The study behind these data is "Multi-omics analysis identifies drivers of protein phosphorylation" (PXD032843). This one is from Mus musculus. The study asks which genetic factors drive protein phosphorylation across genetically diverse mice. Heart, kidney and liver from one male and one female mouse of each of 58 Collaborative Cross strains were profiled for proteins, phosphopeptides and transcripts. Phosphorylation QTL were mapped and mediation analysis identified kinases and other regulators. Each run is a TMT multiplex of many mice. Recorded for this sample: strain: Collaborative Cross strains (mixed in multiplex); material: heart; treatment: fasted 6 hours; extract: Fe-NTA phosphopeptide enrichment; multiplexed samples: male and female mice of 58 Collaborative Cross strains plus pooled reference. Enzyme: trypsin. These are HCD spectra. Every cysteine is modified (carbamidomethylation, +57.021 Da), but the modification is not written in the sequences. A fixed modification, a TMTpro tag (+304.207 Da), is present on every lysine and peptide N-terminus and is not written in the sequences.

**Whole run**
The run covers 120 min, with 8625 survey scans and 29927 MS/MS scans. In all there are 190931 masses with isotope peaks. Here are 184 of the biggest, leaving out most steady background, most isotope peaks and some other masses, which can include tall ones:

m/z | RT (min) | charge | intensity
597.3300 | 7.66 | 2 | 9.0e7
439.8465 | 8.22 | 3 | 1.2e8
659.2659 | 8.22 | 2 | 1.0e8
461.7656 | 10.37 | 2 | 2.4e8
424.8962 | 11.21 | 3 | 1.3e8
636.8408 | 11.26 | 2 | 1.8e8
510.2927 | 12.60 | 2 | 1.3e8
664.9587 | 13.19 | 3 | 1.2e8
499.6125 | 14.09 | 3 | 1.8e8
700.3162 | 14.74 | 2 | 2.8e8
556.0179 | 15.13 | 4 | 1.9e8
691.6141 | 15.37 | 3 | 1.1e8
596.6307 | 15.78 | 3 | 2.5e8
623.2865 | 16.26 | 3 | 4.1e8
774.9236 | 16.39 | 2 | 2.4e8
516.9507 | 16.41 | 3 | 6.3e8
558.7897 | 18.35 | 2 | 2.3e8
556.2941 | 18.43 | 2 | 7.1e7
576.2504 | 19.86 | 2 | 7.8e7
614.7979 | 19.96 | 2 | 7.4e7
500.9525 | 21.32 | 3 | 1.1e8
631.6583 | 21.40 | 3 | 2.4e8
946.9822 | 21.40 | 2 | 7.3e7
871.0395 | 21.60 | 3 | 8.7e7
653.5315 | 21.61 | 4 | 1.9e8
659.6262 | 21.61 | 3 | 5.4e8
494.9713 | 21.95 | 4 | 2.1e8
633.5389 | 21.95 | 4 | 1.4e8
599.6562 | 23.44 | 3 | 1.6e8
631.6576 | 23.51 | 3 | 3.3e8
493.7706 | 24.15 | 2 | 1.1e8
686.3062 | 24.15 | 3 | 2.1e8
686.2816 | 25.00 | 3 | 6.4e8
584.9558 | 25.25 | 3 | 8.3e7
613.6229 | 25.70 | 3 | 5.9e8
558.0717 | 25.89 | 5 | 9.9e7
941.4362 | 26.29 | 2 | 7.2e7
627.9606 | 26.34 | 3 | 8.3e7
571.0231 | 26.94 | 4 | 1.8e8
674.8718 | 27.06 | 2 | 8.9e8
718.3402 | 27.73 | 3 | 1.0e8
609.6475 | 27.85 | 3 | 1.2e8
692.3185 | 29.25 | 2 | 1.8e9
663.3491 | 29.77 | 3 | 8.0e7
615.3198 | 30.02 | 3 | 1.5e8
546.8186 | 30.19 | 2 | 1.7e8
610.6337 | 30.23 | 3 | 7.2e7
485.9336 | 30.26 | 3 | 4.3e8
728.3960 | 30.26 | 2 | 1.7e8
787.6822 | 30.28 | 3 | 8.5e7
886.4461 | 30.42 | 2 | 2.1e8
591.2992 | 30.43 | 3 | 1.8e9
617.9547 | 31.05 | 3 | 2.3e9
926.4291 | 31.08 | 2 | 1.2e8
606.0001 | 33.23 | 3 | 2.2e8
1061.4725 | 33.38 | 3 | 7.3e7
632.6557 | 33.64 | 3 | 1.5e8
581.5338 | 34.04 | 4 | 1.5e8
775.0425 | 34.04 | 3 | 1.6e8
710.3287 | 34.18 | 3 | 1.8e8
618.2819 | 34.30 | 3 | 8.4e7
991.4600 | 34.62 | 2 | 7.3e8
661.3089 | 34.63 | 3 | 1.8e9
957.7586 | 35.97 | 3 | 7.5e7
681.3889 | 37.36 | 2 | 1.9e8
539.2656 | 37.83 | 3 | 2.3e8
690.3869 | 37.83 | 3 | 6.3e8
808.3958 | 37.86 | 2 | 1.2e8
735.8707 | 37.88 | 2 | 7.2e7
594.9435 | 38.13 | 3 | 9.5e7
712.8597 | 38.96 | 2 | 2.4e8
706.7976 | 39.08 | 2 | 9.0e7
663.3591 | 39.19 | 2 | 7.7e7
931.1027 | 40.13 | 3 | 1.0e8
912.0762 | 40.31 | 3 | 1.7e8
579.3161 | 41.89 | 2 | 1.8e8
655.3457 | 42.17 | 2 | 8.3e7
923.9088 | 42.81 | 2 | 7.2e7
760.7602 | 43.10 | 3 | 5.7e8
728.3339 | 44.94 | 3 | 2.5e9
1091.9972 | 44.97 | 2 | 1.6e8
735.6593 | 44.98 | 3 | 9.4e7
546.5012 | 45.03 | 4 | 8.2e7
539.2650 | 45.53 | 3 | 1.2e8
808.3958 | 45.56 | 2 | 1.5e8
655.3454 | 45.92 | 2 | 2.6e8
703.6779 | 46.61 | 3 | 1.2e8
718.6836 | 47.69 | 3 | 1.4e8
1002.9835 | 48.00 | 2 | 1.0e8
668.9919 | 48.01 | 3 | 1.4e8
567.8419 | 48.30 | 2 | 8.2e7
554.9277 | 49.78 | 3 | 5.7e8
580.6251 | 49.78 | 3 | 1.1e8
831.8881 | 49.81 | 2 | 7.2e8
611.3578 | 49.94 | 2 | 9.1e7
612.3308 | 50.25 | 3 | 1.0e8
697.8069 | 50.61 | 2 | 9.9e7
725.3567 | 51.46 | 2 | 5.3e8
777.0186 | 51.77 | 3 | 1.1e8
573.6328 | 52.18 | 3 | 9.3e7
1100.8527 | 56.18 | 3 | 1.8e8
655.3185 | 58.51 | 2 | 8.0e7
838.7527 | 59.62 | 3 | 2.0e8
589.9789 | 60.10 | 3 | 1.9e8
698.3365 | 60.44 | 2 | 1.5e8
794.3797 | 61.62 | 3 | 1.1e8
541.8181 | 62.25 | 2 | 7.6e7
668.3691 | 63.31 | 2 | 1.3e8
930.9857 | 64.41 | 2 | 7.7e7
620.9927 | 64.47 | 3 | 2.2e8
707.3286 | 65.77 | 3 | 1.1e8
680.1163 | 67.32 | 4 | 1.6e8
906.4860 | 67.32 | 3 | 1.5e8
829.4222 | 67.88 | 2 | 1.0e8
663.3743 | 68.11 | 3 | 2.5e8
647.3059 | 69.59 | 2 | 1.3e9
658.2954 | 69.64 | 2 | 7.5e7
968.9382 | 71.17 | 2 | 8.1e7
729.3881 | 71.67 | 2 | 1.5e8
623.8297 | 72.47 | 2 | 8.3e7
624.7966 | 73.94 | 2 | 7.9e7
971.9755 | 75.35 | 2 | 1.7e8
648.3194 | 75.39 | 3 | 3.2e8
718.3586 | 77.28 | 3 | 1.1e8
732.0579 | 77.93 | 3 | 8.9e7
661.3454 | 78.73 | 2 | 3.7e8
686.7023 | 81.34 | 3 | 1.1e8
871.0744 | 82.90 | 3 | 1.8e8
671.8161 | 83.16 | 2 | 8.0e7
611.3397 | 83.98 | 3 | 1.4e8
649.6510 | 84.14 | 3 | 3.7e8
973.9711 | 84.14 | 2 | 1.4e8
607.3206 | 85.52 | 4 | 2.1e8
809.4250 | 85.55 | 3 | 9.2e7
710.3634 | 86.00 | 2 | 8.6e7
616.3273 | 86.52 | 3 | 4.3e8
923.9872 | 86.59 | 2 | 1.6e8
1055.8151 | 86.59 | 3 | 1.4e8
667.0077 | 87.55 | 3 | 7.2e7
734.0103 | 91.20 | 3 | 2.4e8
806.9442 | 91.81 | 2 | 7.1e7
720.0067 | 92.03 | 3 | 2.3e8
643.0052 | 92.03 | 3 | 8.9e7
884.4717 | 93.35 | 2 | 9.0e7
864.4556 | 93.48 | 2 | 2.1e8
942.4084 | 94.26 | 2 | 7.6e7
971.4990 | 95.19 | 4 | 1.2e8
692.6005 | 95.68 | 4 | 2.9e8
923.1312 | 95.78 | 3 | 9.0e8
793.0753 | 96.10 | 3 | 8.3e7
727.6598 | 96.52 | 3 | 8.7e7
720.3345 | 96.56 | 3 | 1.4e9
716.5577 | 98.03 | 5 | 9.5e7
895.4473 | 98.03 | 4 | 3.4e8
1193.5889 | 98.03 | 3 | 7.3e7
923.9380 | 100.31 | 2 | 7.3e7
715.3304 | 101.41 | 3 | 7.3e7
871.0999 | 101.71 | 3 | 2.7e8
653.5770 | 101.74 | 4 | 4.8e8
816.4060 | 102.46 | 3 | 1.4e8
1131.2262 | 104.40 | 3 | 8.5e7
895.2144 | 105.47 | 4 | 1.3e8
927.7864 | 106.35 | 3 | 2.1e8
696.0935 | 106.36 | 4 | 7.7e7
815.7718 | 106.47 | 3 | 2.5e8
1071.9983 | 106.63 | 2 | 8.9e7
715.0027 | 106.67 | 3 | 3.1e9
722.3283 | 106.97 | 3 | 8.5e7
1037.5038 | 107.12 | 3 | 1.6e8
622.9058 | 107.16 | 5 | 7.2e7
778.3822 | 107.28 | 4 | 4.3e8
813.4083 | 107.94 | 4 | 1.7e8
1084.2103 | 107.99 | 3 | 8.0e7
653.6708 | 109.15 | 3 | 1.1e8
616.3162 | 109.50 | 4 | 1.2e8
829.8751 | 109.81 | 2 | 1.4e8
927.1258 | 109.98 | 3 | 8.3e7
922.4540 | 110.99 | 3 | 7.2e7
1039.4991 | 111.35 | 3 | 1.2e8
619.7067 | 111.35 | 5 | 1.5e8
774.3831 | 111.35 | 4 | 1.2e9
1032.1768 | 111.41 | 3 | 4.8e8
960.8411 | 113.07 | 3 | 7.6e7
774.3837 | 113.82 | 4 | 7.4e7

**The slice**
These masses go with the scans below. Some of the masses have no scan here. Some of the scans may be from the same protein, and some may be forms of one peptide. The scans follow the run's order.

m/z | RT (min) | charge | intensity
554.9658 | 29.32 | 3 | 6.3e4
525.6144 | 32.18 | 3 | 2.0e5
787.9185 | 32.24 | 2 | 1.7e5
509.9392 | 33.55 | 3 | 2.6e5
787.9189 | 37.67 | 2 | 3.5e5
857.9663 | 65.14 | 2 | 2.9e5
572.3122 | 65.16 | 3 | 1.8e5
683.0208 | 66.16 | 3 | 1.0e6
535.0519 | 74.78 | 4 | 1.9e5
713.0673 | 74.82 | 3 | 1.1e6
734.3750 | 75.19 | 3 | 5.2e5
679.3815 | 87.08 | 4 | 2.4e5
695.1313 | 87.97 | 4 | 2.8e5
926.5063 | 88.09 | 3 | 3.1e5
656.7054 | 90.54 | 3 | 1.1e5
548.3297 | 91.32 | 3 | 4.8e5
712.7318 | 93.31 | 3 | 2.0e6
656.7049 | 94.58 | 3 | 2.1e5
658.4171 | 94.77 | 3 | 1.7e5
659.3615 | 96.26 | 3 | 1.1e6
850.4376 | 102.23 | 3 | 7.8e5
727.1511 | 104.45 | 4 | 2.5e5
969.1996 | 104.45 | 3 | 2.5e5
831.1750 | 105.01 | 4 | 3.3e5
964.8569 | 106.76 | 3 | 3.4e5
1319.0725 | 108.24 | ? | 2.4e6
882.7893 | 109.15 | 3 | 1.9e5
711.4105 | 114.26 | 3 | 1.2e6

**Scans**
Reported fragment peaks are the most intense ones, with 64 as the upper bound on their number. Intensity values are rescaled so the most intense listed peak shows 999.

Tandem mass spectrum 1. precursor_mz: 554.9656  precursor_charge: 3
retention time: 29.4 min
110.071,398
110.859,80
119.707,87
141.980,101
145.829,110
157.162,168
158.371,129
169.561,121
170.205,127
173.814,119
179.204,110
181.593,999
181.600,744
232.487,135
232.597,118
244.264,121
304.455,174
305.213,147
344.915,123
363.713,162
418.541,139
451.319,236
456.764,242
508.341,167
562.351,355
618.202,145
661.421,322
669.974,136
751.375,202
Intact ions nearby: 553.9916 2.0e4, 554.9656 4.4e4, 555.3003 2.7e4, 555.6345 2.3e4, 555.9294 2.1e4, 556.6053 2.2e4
Interpretation: VSAVNHY(+79.97)GK
ID confidence: high, 99%
Source protein: Titin (Ttn, A2ASS6)
Assignments:
110.071,Imm-H
305.213,cleaved tag
451.319,y(1)
456.764,b(6)^2
508.341,y(2)
562.351,b(3)
661.421,b(4)
751.375,y(3)

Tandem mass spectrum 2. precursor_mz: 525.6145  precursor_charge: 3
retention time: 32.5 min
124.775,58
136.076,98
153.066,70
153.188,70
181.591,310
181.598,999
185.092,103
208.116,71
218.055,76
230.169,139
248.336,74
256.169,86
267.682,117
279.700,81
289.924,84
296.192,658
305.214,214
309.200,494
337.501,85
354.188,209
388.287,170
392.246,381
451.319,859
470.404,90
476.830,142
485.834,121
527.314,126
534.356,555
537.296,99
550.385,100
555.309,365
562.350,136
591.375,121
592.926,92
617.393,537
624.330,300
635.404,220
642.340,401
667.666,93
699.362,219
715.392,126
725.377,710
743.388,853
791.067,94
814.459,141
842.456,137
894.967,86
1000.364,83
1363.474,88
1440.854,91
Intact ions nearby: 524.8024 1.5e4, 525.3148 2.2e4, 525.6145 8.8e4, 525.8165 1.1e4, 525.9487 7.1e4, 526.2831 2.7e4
Interpretation: SYSTVTT(+79.97)K
ID confidence: high, 98%
Source protein: Titin (Ttn, A2ASS6)
Assignments:
136.076,Imm-Y
267.682,y(2)-98^2
305.214,cleaved tag
392.246,b(1)
451.319,y(1)
527.314,a(2)
534.356,y(2)-98
537.296,b(2)-18
555.309,b(2)
624.330,b(3)-18
635.404,y(3)-98
642.340,b(3)
715.392,a(4)
725.377,b(4)-18
743.388,b(4)
814.459,a(5)
842.456,b(5)

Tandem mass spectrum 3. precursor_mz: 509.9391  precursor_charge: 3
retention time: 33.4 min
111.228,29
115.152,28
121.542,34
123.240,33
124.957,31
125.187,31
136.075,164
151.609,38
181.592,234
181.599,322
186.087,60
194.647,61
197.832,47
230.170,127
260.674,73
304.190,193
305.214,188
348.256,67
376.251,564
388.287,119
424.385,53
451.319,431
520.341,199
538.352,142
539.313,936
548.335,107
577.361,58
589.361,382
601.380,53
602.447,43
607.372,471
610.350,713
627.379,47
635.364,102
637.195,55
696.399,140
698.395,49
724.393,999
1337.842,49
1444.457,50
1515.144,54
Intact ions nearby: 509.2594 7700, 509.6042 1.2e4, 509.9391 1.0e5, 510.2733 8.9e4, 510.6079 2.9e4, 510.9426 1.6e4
Interpretation: AYANVS(+79.97)SK
ID confidence: low, 55%
Alternatives: AYANVSS(+79.97)K (low, 40%)
Source protein: Titin (Ttn, A2ASS6)
Assignments (best match):
136.075,Imm-Y
186.087,int(AN)
260.674,y(2)-18^2
304.190,y(3)-98^2
305.214,cleaved tag
348.256,a(1)
376.251,b(1)
451.319,y(1)
520.341,y(2)-18
538.352,y(2)
539.313,b(2)
607.372,y(3)-98
610.350,b(3)
696.399,a(4)
724.393,b(4)

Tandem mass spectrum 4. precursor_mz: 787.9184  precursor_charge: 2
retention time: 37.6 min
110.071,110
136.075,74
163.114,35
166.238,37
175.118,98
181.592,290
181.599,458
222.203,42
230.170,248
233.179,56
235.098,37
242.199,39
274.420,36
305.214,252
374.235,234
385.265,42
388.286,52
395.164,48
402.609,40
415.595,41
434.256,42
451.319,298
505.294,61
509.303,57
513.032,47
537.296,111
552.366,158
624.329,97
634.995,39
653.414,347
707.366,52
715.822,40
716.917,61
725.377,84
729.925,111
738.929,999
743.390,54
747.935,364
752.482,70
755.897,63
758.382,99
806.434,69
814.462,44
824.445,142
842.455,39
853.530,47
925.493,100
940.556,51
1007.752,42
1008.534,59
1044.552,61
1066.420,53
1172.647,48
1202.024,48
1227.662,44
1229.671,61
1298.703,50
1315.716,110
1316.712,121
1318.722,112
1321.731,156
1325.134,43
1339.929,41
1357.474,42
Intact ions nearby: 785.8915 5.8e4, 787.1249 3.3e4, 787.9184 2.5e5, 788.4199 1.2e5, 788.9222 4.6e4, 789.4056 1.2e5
Interpretation: S(+79.97)YSTVTTK
ID confidence: high, 98%
Source protein: Titin (Ttn, A2ASS6)
Assignments:
136.075,Imm-Y
305.214,cleaved tag
451.319,y(1)
537.296,b(2)-98
552.366,y(2)
624.329,b(3)-98
653.414,y(3)
725.377,b(4)-98
738.929,parent-98^2
752.482,y(4)
824.445,b(5)-98
853.530,y(5)
925.493,b(6)-98
940.556,y(6)

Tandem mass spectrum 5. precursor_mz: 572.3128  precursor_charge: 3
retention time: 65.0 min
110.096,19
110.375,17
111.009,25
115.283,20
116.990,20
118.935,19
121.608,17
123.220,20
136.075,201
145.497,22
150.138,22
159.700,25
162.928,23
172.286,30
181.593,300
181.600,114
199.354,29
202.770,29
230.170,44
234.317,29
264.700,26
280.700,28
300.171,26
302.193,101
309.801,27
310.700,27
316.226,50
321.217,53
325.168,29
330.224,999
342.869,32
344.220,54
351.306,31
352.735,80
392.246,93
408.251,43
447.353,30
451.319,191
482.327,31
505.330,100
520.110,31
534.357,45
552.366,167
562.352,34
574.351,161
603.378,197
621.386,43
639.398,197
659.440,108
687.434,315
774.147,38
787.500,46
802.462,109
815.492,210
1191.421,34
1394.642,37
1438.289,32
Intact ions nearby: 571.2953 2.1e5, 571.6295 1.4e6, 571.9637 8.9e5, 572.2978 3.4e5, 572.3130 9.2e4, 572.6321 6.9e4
Interpretation: SLS(+79.97)LQYSTK
ID confidence: high, 99%
Source protein: Titin (Ttn, A2ASS6)
Assignments:
136.075,Imm-Y
392.246,b(1)
451.319,y(1)
505.330,b(2)
534.357,y(2)-18
552.366,y(2)
574.351,b(3)-98
621.386,y(3)-18
639.398,y(3)
687.434,b(4)-98
802.462,y(4)
815.492,b(5)-98

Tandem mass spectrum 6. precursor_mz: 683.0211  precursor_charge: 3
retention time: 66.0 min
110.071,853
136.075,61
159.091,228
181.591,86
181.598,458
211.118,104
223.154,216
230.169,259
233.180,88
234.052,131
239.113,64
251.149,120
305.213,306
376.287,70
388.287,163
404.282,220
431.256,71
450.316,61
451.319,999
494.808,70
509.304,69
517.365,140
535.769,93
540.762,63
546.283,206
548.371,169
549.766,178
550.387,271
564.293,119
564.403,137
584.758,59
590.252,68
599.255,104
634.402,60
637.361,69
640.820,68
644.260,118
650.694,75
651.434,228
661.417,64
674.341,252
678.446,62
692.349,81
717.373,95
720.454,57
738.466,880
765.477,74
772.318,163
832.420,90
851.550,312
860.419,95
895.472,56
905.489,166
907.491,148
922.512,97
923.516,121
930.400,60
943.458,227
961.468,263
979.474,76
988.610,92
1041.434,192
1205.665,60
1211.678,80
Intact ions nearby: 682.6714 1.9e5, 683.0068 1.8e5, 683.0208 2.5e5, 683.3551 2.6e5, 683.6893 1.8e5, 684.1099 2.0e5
Interpretation: GS(+79.97)DQWTHISTVK
ID confidence: high, 99%
Source protein: Titin (Ttn, A2ASS6)
Assignments:
110.071,Imm-H
159.091,Imm-W
211.118,int(TH-28)
223.154,int(HI-28)
239.113,int(TH)
251.149,int(HI)
305.213,cleaved tag
431.256,b(2)-98
451.319,y(1)
494.808,y(6)^2
546.283,b(3)-98
549.766,b(7)-98^2
550.387,y(2)
634.402,y(3)-17
644.260,b(3)
651.434,y(3)
674.341,b(4)-98
720.454,y(4)-18
738.466,y(4)
772.318,b(4)
851.550,y(5)
860.419,b(5)-98
961.468,b(6)-98
988.610,y(6)
1041.434,b(6)-18

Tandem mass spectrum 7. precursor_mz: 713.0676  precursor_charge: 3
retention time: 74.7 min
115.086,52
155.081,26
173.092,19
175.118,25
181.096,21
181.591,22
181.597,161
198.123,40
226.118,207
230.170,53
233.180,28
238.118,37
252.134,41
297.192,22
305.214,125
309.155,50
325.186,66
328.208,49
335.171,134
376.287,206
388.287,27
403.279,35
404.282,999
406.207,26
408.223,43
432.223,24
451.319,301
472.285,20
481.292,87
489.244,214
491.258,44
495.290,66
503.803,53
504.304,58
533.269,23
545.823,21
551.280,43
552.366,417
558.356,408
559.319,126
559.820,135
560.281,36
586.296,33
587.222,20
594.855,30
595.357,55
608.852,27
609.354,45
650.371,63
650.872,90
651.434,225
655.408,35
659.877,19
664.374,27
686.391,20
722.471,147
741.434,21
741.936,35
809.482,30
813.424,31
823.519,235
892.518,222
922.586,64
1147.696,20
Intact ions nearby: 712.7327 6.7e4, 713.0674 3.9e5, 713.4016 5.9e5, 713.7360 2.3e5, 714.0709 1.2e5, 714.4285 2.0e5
Interpretation: VPGPPGT(+79.97)PQVTAVTK
ID confidence: high, 99%
Source protein: Titin (Ttn, A2ASS6)
Assignments:
155.081,int(PG)
173.092,int(TA)
198.123,int(PQ-28)
226.118,int(PQ)
252.134,int(PGP)
305.214,cleaved tag
309.155,int(GPPG)
325.186,int(PQV)
376.287,a(1)
404.282,b(1)
406.207,int(PGPPG)
451.319,y(1)
552.366,y(2)
558.356,b(3)
587.222,int(PGPPGT(+79.97))
651.434,y(3)
655.408,b(4)
722.471,y(4)
741.434,y(12)-98^2
741.936,y(12)-98^2 isotope
809.482,b(6)
823.519,y(5)
892.518,b(7)-98
922.586,y(6)
1147.696,y(8)

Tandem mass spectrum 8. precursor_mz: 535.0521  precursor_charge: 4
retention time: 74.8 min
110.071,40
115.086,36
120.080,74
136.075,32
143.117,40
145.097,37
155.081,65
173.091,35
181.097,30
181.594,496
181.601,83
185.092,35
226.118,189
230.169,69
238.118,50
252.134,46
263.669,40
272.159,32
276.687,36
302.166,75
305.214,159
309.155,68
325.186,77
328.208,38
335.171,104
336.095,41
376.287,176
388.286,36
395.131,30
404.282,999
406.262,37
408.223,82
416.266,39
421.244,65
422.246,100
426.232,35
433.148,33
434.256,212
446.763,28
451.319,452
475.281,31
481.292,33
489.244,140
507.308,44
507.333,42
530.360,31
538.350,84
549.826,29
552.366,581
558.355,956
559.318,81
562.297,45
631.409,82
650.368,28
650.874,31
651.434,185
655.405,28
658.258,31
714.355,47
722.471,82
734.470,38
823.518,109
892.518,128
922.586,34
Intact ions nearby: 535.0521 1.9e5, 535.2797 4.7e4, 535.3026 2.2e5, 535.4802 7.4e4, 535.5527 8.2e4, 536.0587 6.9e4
Same neutral mass as scan 7, at another charge and at about the same time. The peaks in common include that scan's b(3), b(4), y(1), y(2), y(3), y(4), y(5) and y(6).
Interpretation: VPGPPGT(+79.97)PQVTAVTK
ID confidence: high, 99%
Source protein: Titin (Ttn, A2ASS6)
Assignments:
145.097,int(TA-28)
155.081,int(PG)
173.091,int(TA)
226.118,int(PQ)
252.134,int(PGP)
272.159,int(VTA)
276.687,y(2)^2
305.214,cleaved tag
309.155,int(GPPG)
325.186,int(PQV)
336.095,int(PGT(+79.97))
376.287,a(1)
404.282,b(1)
426.232,int(PQVT)
433.148,int(PPGT(+79.97))
451.319,y(1)
530.360,a(3)
552.366,y(2)
558.355,b(3)
651.434,y(3)
655.405,b(4)
658.258,int(PPGT(+79.97)PQ)
722.471,y(4)
823.518,y(5)
892.518,b(7)-98
922.586,y(6)

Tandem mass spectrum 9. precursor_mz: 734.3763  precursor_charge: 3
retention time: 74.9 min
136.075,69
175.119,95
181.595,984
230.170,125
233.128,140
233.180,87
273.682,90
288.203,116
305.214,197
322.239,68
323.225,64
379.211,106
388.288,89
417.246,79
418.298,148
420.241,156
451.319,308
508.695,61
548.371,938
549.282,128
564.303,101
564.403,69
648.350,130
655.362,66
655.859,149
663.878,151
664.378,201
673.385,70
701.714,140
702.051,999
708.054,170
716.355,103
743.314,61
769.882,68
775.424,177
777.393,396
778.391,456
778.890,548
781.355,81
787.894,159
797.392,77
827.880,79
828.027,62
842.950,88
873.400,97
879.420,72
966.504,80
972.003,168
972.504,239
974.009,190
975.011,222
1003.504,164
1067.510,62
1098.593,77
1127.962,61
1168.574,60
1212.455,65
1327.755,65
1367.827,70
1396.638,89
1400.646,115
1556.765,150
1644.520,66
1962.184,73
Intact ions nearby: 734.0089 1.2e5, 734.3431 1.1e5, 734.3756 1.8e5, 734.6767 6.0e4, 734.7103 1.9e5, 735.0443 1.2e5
Interpretation: DEVEPPRIS(+79.97)MDPK
ID confidence: high, 99%
Source protein: Titin (Ttn, A2ASS6)
Assignments:
305.214,cleaved tag
420.241,b(1)
451.319,y(1)
548.371,y(2)
549.282,b(2)
564.303,b(7)^2
648.350,b(3)
663.878,y(9)-98^2
664.378,y(9)-98^2 isotope
701.714,parent-98^3
777.393,b(4)
778.391,b(11)-98^2
778.890,b(11)-98^2 isotope

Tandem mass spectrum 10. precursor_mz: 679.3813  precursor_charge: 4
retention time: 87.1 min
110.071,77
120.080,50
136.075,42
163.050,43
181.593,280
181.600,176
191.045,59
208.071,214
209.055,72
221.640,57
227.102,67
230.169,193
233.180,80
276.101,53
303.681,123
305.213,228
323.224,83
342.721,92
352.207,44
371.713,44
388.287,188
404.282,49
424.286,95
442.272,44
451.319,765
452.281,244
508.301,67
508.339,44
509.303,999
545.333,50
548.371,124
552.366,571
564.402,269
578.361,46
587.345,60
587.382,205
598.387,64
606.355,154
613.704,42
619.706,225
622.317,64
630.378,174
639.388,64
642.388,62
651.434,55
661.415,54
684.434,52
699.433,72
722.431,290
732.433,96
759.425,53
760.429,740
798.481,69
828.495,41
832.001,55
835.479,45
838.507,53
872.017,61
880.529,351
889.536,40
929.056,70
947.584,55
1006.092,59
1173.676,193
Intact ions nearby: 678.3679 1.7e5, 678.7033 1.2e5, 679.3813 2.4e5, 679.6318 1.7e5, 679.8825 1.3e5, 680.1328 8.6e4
Interpretation: FGPPGPPGKPEIS(+79.97)NVTK
ID confidence: high, 99%
Source protein: Titin (Ttn, A2ASS6)
Assignments:
120.080,Imm-F
227.102,int(PE)
305.213,cleaved tag
424.286,a(1)
451.319,y(1)
452.281,b(1)
509.303,b(2)
552.366,y(2)
578.361,a(3)
587.345,y(8)-98^2
587.382,int(PGK)
606.355,b(3)
651.434,y(3)
684.434,int(PPGK)
722.431,b(9)^2
732.433,a(5)
760.429,b(5)
832.001,y(10)-98^2
835.479,b(11)^2
838.507,int(PGPPGK)
880.529,y(11)-98^2
929.056,y(12)-98^2
947.584,y(6)-98
1006.092,y(14)-98^2
1173.676,y(8)-98

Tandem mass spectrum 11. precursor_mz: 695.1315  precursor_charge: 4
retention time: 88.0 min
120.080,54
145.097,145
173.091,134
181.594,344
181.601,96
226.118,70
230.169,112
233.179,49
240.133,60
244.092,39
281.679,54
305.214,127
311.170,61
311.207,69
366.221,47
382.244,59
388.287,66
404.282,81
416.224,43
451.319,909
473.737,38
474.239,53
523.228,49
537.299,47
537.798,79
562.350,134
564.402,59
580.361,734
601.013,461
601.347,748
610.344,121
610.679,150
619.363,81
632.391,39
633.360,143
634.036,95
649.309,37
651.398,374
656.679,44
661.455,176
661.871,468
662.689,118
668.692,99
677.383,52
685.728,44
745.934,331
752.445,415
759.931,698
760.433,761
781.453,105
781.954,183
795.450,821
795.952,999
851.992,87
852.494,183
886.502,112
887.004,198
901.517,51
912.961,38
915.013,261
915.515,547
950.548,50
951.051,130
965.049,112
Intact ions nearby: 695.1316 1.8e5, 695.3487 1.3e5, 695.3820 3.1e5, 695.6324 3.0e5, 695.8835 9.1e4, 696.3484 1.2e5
Interpretation: VLDRPGPPEGPVAIS(+79.97)GVTAEK
ID confidence: high, 99%
Source protein: Titin (Ttn, A2ASS6)
Assignments:
145.097,int(TA-28)
173.091,int(TA)
281.679,y(2)-18^2
305.214,cleaved tag
404.282,b(1)
451.319,y(1)
562.350,y(2)-18
580.361,y(2)
632.391,b(3)
633.360,b(9)^2
651.398,y(3)
661.871,b(10)^2
752.445,y(4)
759.931,b(12)^2
760.433,b(12)^2 isotope
795.450,b(13)^2
795.952,b(13)^2 isotope
851.992,b(14)^2
886.502,b(15)-98^2
887.004,b(15)-98^2 isotope
915.013,b(16)-98^2
915.515,b(16)-98^2 isotope

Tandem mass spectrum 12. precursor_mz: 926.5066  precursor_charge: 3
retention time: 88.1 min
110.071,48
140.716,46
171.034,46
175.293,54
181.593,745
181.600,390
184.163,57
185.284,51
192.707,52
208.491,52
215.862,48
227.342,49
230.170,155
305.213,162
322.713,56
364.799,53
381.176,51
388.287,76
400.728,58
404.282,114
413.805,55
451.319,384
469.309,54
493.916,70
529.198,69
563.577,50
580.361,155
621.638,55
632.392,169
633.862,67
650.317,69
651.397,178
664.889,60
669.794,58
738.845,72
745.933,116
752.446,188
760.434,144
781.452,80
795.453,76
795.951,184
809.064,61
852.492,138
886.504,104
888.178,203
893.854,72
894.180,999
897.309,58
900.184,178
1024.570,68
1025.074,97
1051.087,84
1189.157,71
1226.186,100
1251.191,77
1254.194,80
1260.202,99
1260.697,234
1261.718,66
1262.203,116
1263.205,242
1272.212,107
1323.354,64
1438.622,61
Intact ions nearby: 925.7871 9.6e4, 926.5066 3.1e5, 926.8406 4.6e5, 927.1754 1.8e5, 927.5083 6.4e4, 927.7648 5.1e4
Same neutral mass as scan 11, at another charge and at about the same time. Shared peaks include that scan's b(1), b(3), b(13)^2, y(1), y(2), y(3) and y(4).
Interpretation: VLDRPGPPEGPVAIS(+79.97)GVTAEK
ID confidence: fairly high, 90%
Source protein: Titin (Ttn, A2ASS6)
Assignments:
305.213,cleaved tag
404.282,b(1)
451.319,y(1)
580.361,y(2)
632.392,b(3)
651.397,y(3)
752.446,y(4)
795.453,b(13)^2
886.504,b(15)-98^2
893.854,parent-98^3
1024.570,y(18)-98^2
1025.074,y(18)-98^2 isotope

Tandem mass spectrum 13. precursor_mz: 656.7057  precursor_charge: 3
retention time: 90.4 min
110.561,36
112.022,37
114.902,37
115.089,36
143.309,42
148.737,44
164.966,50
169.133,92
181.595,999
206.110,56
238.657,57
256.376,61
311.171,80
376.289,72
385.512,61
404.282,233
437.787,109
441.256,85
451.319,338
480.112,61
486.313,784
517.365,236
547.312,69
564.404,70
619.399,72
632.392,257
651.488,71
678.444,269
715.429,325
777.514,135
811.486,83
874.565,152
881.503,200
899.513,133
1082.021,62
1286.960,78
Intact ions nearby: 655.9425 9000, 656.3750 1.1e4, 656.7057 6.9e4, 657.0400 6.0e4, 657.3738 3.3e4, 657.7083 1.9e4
Interpretation: VLDT(+79.97)PSPPVNLK
ID confidence: medium, 70%
Alternatives: VLDTPS(+79.97)PPVNLK (very low, 30%)
Source protein: Titin (Ttn, A2ASS6)
Assignments (best match):
311.171,int(PVN)
376.289,a(1)
404.282,b(1)
437.787,y(5)^2
451.319,y(1)
486.313,y(6)^2
517.365,b(2)
564.404,y(2)
632.392,b(3)
678.444,y(3)
715.429,b(4)-98
777.514,y(4)
874.565,y(5)
899.513,b(6)-98

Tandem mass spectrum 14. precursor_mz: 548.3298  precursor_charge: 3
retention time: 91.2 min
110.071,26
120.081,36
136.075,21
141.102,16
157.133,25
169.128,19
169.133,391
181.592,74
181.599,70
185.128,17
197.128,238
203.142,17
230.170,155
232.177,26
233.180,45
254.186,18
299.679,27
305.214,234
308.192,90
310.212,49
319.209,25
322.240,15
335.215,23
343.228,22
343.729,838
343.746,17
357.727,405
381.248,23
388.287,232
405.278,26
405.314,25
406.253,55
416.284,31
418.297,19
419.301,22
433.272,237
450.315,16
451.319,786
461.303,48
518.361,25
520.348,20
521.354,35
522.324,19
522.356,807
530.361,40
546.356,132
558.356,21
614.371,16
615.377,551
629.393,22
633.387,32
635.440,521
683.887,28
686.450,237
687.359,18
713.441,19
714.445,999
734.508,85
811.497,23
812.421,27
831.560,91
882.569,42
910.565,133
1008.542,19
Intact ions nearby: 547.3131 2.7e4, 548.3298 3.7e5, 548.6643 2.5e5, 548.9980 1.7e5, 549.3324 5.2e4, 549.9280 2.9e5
Interpretation: QLS(+79.97)VPVIAK
ID confidence: high, 99%
Source protein: Titin (Ttn, A2ASS6)
Assignments:
157.133,int(IA-28)
169.133,int(VP-28)
185.128,int(IA)
197.128,int(VP)
305.214,cleaved tag
310.212,int(PVI)
381.248,int(PVIA)
405.278,a(1)
416.284,y(5)^2
433.272,b(1)
451.319,y(1)
518.361,a(2)
522.356,y(2)
546.356,b(2)
615.377,b(3)-98
635.440,y(3)
714.445,b(4)-98
734.508,y(4)
811.497,b(5)-98
812.421,b(4)
831.560,y(5)
910.565,b(6)-98
1008.542,b(6)

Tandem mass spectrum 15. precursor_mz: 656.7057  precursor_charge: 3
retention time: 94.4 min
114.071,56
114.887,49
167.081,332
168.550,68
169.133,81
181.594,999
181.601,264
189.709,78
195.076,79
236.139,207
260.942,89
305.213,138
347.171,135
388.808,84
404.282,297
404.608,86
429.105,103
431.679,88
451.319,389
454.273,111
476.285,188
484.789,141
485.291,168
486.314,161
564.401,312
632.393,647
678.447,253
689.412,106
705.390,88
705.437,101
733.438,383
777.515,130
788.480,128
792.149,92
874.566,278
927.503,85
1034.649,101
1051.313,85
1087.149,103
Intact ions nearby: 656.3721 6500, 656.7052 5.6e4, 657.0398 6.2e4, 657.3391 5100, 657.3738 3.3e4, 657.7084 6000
Interpretation: VLDTPS(+79.97)PPVNLK
ID confidence: high, 98%
Source protein: Titin (Ttn, A2ASS6)
Assignments:
305.213,cleaved tag
404.282,b(1)
451.319,y(1)
486.314,y(6)^2
564.401,y(2)
632.393,b(3)
678.447,y(3)
733.438,b(4)
777.515,y(4)
874.566,y(5)

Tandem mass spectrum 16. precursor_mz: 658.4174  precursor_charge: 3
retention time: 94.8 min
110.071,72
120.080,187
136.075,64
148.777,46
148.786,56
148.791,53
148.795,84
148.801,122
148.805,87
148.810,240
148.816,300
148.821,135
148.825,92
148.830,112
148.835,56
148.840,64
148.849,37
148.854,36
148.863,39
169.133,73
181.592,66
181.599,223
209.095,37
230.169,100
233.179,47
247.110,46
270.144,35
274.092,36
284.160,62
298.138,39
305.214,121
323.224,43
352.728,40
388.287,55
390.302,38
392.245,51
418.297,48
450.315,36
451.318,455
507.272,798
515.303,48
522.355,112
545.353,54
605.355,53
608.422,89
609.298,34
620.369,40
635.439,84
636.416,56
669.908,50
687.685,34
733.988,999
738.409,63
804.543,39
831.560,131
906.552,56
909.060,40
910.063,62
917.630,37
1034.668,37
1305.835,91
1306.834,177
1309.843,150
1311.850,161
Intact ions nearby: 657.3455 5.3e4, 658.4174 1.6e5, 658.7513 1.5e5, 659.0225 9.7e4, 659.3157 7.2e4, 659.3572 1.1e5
Interpretation: SDPRVLGIPVIAK
ID confidence: high, 99%
Source protein: Titin (Ttn, A2ASS6)
Assignments:
305.214,cleaved tag
392.245,b(1)
451.318,y(1)
507.272,b(2)
515.303,b(7)^2
522.355,y(2)
620.369,b(9)^2
635.439,y(3)
636.416,int(PRVLGI)
669.908,b(10)^2
733.988,y(11)^2
831.560,y(5)

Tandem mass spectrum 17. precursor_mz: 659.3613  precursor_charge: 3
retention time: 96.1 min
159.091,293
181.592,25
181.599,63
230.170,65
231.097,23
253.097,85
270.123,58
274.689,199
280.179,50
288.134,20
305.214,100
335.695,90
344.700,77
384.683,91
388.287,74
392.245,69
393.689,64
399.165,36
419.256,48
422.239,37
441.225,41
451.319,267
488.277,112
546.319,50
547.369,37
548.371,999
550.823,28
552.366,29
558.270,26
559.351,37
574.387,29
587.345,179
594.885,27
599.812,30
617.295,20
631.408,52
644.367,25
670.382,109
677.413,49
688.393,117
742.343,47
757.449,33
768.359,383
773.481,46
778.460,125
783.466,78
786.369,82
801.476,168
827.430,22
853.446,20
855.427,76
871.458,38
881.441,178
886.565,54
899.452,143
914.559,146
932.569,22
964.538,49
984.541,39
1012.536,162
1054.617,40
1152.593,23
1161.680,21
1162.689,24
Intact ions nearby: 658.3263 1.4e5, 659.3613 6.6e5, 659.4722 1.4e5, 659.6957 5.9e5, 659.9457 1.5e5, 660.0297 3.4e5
Interpretation: NS(+79.97)VTLIWTEPK
ID confidence: high, 99%
Source protein: Titin (Ttn, A2ASS6)
Assignments:
159.091,Imm-W
231.097,int(TE)
270.123,int(WT-18)
274.689,y(2)^2
288.134,int(WT)
305.214,cleaved tag
419.256,b(1)
451.319,y(1)
488.277,b(2)-98
548.371,y(2)
587.345,b(3)-98
677.413,y(3)
688.393,b(4)-98
768.359,b(4)-18
778.460,y(4)
786.369,b(4)
801.476,b(5)-98
871.458,a(5)
881.441,b(5)-18
899.452,b(5)
914.559,b(6)-98
964.538,y(5)
984.541,a(6)
1012.536,b(6)

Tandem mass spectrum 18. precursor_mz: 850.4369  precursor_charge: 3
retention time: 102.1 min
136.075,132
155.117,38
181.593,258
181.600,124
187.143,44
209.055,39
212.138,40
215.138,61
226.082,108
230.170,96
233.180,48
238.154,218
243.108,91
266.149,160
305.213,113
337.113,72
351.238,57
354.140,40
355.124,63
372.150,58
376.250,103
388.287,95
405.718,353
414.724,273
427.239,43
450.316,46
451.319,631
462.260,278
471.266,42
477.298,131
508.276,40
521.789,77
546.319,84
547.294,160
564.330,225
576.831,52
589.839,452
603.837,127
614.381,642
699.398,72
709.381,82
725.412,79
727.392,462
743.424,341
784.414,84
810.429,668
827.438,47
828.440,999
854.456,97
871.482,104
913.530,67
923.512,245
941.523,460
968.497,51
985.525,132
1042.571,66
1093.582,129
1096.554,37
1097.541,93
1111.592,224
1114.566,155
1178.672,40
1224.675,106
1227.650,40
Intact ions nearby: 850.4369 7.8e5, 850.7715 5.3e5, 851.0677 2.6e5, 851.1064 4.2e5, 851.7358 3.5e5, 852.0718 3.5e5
Interpretation: ATSYTITS(+79.97)LIENQEYK
ID confidence: high, 99%
Source protein: Titin (Ttn, A2ASS6)
Assignments:
136.075,Imm-Y
187.143,int(TI-28)
215.138,int(TI)
243.108,int(NQ)
305.213,cleaved tag
354.140,int(ENQ-18)
372.150,int(ENQ)
376.250,b(1)
427.239,y(4)-18^2
451.319,y(1)
477.298,b(2)
546.319,b(3)-18
564.330,b(3)
614.381,y(2)
699.398,a(4)
709.381,b(4)-18
725.412,y(3)-18
727.392,b(4)
743.424,y(3)
810.429,b(5)-18
828.440,b(5)
854.456,y(4)-17
871.482,y(4)
913.530,a(6)
923.512,b(6)-18
941.523,b(6)
968.497,y(5)-17
985.525,y(5)
1042.571,b(7)
1096.554,y(6)-18
1097.541,y(6)-17
1111.592,b(8)-98
1114.566,y(6)
1224.675,b(9)-98
1227.650,y(7)

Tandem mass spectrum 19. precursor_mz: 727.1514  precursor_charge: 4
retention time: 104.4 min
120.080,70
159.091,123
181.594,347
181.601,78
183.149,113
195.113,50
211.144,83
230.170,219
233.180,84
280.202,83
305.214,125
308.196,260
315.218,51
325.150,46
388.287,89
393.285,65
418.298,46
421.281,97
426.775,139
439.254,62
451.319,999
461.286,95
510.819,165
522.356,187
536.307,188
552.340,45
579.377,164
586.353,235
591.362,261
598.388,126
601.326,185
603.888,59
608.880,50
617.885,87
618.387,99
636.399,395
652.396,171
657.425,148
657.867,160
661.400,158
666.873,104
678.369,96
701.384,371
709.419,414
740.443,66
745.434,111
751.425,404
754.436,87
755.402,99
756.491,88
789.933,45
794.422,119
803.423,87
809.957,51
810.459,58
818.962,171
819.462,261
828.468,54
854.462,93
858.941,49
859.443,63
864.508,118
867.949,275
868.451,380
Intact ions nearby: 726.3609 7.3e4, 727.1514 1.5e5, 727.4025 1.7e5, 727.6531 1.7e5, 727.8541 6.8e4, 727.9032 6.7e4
Interpretation: KDS(+79.97)VTLSWEPPLIDGGAK
ID confidence: high, 98%
Source protein: Titin (Ttn, A2ASS6)
Assignments:
159.091,Imm-W
183.149,int(PL-28)
195.113,int(PP)
211.144,int(PL)
305.214,cleaved tag
308.196,int(PPL)
421.281,int(PPLI)
426.775,b(2)^2
439.254,int(PLID)
451.319,y(1)
461.286,b(3)-98^2
510.819,b(4)-98^2
522.356,y(2)
536.307,int(PPLID)
579.377,y(3)
586.353,y(9)^2
601.326,b(5)-18^2
617.885,b(6)-98^2
618.387,y(4)-18
636.399,y(4)
657.867,b(6)-18^2
661.400,b(7)-98^2
666.873,b(6)^2
701.384,b(7)-18^2
751.425,y(5)
754.436,b(8)-98^2
794.422,b(8)-18^2
803.423,b(8)^2
818.962,b(9)-98^2
819.462,b(9)-98^2 isotope
858.941,b(9)-18^2
859.443,b(9)-17^2
864.508,y(6)
867.949,b(9)^2
868.451,b(9)^2 isotope

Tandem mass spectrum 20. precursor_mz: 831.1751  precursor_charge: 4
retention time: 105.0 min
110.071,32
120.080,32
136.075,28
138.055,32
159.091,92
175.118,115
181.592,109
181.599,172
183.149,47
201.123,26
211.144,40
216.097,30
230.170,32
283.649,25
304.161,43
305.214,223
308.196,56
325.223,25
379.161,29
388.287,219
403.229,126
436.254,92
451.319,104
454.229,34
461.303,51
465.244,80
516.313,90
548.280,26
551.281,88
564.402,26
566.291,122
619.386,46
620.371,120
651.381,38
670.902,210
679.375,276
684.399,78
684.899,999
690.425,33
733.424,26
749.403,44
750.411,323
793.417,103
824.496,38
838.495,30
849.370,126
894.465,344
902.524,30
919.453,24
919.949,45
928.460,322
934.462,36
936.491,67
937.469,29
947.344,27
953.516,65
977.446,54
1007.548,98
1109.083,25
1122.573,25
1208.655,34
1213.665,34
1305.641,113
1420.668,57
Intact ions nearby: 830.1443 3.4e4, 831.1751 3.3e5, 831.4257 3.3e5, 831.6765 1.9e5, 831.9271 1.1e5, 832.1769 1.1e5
Interpretation: CTLAWKPPLQDGGS(+79.97)DITNYIVER
ID confidence: high, 99%
Source protein: Titin (Ttn, A2ASS6)
Assignments:
136.075,Imm-Y
159.091,Imm-W
175.118,y(1)
183.149,int(PL-28)
211.144,int(PL)
216.097,int(TN)
304.161,y(2)
305.214,cleaved tag
308.196,int(PPL)
379.161,int(TNY)
403.229,y(3)
436.254,int(PPLQ)
454.229,int(PLQD)
465.244,b(1)
516.313,y(4)
548.280,b(2)-18
551.281,int(PPLQD)
566.291,b(2)
619.386,int(WK)
651.381,a(3)
679.375,b(3)
684.899,b(6)^2
690.425,int(AWK)
733.424,b(7)^2
750.411,b(4)
793.417,y(6)
838.495,b(9)^2
894.465,y(7)
902.524,b(10)^2
928.460,y(17)-98^2
936.491,b(5)
977.446,y(17)^2
1007.548,y(8)
1109.083,b(15)-98^2
1122.573,y(9)
1305.641,y(12)-98
1420.668,y(13)-98

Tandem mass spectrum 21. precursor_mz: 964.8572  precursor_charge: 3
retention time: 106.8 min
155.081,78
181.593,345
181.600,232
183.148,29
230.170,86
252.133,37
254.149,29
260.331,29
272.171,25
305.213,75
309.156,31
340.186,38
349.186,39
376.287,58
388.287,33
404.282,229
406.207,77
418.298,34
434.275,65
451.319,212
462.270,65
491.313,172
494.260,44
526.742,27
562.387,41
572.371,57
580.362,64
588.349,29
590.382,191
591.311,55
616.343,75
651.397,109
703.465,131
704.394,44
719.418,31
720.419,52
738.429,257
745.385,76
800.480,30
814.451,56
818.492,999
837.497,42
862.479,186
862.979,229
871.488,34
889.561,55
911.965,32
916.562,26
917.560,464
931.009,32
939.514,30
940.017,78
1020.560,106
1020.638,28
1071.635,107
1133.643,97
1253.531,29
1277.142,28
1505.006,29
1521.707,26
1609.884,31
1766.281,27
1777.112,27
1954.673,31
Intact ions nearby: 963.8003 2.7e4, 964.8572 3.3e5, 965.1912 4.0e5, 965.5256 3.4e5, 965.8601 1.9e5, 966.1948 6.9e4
Interpretation: VSVLDVPGPPGPIEIS(+79.97)NVSAEK
ID confidence: high, 99%
Source protein: Titin (Ttn, A2ASS6)
Assignments:
155.081,int(PG)
252.133,int(PGP)
254.149,int(VPG)
305.213,cleaved tag
309.156,int(GPPG)
340.186,int(PIE)
349.186,int(PGPP)
376.287,a(1)
404.282,b(1)
406.207,int(PGPPG)
451.319,y(1)
462.270,int(PPGPI)
491.313,b(2)
494.260,int(PGPIE)
562.387,a(3)
572.371,b(3)-18
580.362,y(2)
590.382,b(3)
591.311,int(PPGPIE)
651.397,y(3)
703.465,b(4)
720.419,y(4)-18
738.429,y(4)
800.480,b(5)-18
818.492,b(5)
837.497,y(5)
862.479,y(14)-98^2
862.979,y(14)-98^2 isotope
889.561,a(6)
917.560,b(6)
939.514,y(16)-98^2
1020.560,y(7)-98
1071.635,b(8)
1133.643,y(8)-98

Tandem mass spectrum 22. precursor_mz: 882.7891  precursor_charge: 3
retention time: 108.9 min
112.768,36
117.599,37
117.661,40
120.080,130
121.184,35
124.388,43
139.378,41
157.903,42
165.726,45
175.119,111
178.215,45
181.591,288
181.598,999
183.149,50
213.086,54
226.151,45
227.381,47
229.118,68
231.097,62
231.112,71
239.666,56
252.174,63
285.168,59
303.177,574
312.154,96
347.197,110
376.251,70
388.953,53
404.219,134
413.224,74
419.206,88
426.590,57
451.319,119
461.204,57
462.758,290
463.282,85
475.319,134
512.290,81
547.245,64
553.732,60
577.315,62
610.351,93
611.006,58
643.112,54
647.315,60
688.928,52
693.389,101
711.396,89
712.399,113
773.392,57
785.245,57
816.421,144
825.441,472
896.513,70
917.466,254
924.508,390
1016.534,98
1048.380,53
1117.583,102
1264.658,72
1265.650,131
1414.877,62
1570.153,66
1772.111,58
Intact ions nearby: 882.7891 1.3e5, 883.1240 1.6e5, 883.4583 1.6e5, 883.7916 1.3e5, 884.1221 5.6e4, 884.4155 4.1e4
Interpretation: ASFTNVVETEFTVTGLVEDQR
ID confidence: high, 99%
Source protein: Titin (Ttn, A2ASS6)
Assignments:
120.080,Imm-F
175.119,y(1)
285.168,y(2)-18
303.177,y(2)
376.251,b(1)
463.282,b(2)
547.245,y(4)
610.351,b(3)
693.389,b(4)-18
711.396,b(4)
816.421,y(7)
825.441,b(5)
896.513,a(6)
917.466,y(8)
924.508,b(6)
1016.534,y(9)
1117.583,y(10)
1264.658,y(11)

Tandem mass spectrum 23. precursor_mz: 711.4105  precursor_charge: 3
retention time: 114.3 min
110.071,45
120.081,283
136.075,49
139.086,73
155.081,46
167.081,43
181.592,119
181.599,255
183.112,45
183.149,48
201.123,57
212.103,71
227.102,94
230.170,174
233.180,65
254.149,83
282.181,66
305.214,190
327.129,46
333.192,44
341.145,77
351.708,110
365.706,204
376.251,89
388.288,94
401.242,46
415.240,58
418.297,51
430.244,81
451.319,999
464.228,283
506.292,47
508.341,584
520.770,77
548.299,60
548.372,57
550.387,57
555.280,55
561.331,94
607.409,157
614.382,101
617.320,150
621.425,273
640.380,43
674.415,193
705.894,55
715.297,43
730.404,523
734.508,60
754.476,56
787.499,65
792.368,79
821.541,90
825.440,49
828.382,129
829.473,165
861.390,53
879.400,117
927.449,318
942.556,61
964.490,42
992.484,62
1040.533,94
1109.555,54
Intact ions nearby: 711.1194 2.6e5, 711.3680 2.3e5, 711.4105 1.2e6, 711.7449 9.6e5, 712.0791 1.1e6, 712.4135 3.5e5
Interpretation: AGDS(+79.97)IVLSAISILGK
ID confidence: high, 99%
Source protein: Titin (Ttn, A2ASS6)
Assignments:
183.112,int(LS-18)
201.123,int(LS)
305.214,cleaved tag
376.251,b(1)
451.319,y(1)
508.341,y(2)
548.299,b(3)
617.320,b(4)-98
621.425,y(3)
715.297,b(4)
730.404,b(5)-98
734.508,y(4)
821.541,y(5)
828.382,b(5)
829.473,b(6)-98
927.449,b(6)
942.556,b(7)-98
1040.533,b(7)
1109.555,b(8)-18

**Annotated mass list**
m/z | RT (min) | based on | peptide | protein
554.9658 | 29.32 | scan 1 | VSAVNHY(+79.97)GK | Ttn
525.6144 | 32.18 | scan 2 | SYSTVTT(+79.97)K | Ttn
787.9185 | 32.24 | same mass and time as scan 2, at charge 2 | SYSTVTT(+79.97)K | Ttn
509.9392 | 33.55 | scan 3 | AYANVS(+79.97)SK (site uncertain) | Ttn
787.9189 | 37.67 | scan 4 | S(+79.97)YSTVTTK | Ttn
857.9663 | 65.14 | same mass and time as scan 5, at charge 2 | SLS(+79.97)LQYSTK | Ttn
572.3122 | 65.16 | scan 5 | SLS(+79.97)LQYSTK | Ttn
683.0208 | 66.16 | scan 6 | GS(+79.97)DQWTHISTVK | Ttn
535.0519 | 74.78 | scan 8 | VPGPPGT(+79.97)PQVTAVTK | Ttn
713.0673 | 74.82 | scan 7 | VPGPPGT(+79.97)PQVTAVTK | Ttn
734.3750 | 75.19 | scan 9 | DEVEPPRIS(+79.97)MDPK | Ttn
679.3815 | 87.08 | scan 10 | FGPPGPPGKPEIS(+79.97)NVTK | Ttn
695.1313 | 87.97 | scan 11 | VLDRPGPPEGPVAIS(+79.97)GVTAEK | Ttn
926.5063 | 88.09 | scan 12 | VLDRPGPPEGPVAIS(+79.97)GVTAEK | Ttn
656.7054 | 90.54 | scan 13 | VLDT(+79.97)PSPPVNLK (site uncertain) | Ttn
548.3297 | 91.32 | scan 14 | QLS(+79.97)VPVIAK | Ttn
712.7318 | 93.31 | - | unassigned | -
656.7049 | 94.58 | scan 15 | VLDTPS(+79.97)PPVNLK | Ttn
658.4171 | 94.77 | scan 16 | SDPRVLGIPVIAK | Ttn
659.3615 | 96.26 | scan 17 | NS(+79.97)VTLIWTEPK | Ttn
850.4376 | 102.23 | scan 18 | ATSYTITS(+79.97)LIENQEYK | Ttn
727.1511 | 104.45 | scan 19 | KDS(+79.97)VTLSWEPPLIDGGAK | Ttn
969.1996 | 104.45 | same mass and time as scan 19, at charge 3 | KDS(+79.97)VTLSWEPPLIDGGAK | Ttn
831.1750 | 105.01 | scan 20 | CTLAWKPPLQDGGS(+79.97)DITNYIVER | Ttn
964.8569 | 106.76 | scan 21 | VSVLDVPGPPGPIEIS(+79.97)NVSAEK | Ttn
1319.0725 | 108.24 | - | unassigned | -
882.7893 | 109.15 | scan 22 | ASFTNVVETEFTVTGLVEDQR | Ttn
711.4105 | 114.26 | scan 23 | AGDS(+79.97)IVLSAISILGK | Ttn

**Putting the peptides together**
- Scans 1, 2, 3, 4, 5, 6, 7, 8, 9, 10, 11, 12, 13, 14, 15, 16, 17, 18, 19, 20, 21, 22 and 23: 19 peptides of Titin (Ttn, A2ASS6). These scans cover residues 21724-21732, 22077-22087, 22181-22195, 22256-22277, 22335-22343, 22358-22374, 22702-22709, 22796-22807, 23047-23061, 23602-23617, 23923-23931, 24325-24337, 24422-24465, 24819-24830, 25950-25957, 26083-26095, 26441-26461 and 27001-27018 of its 35213 residues.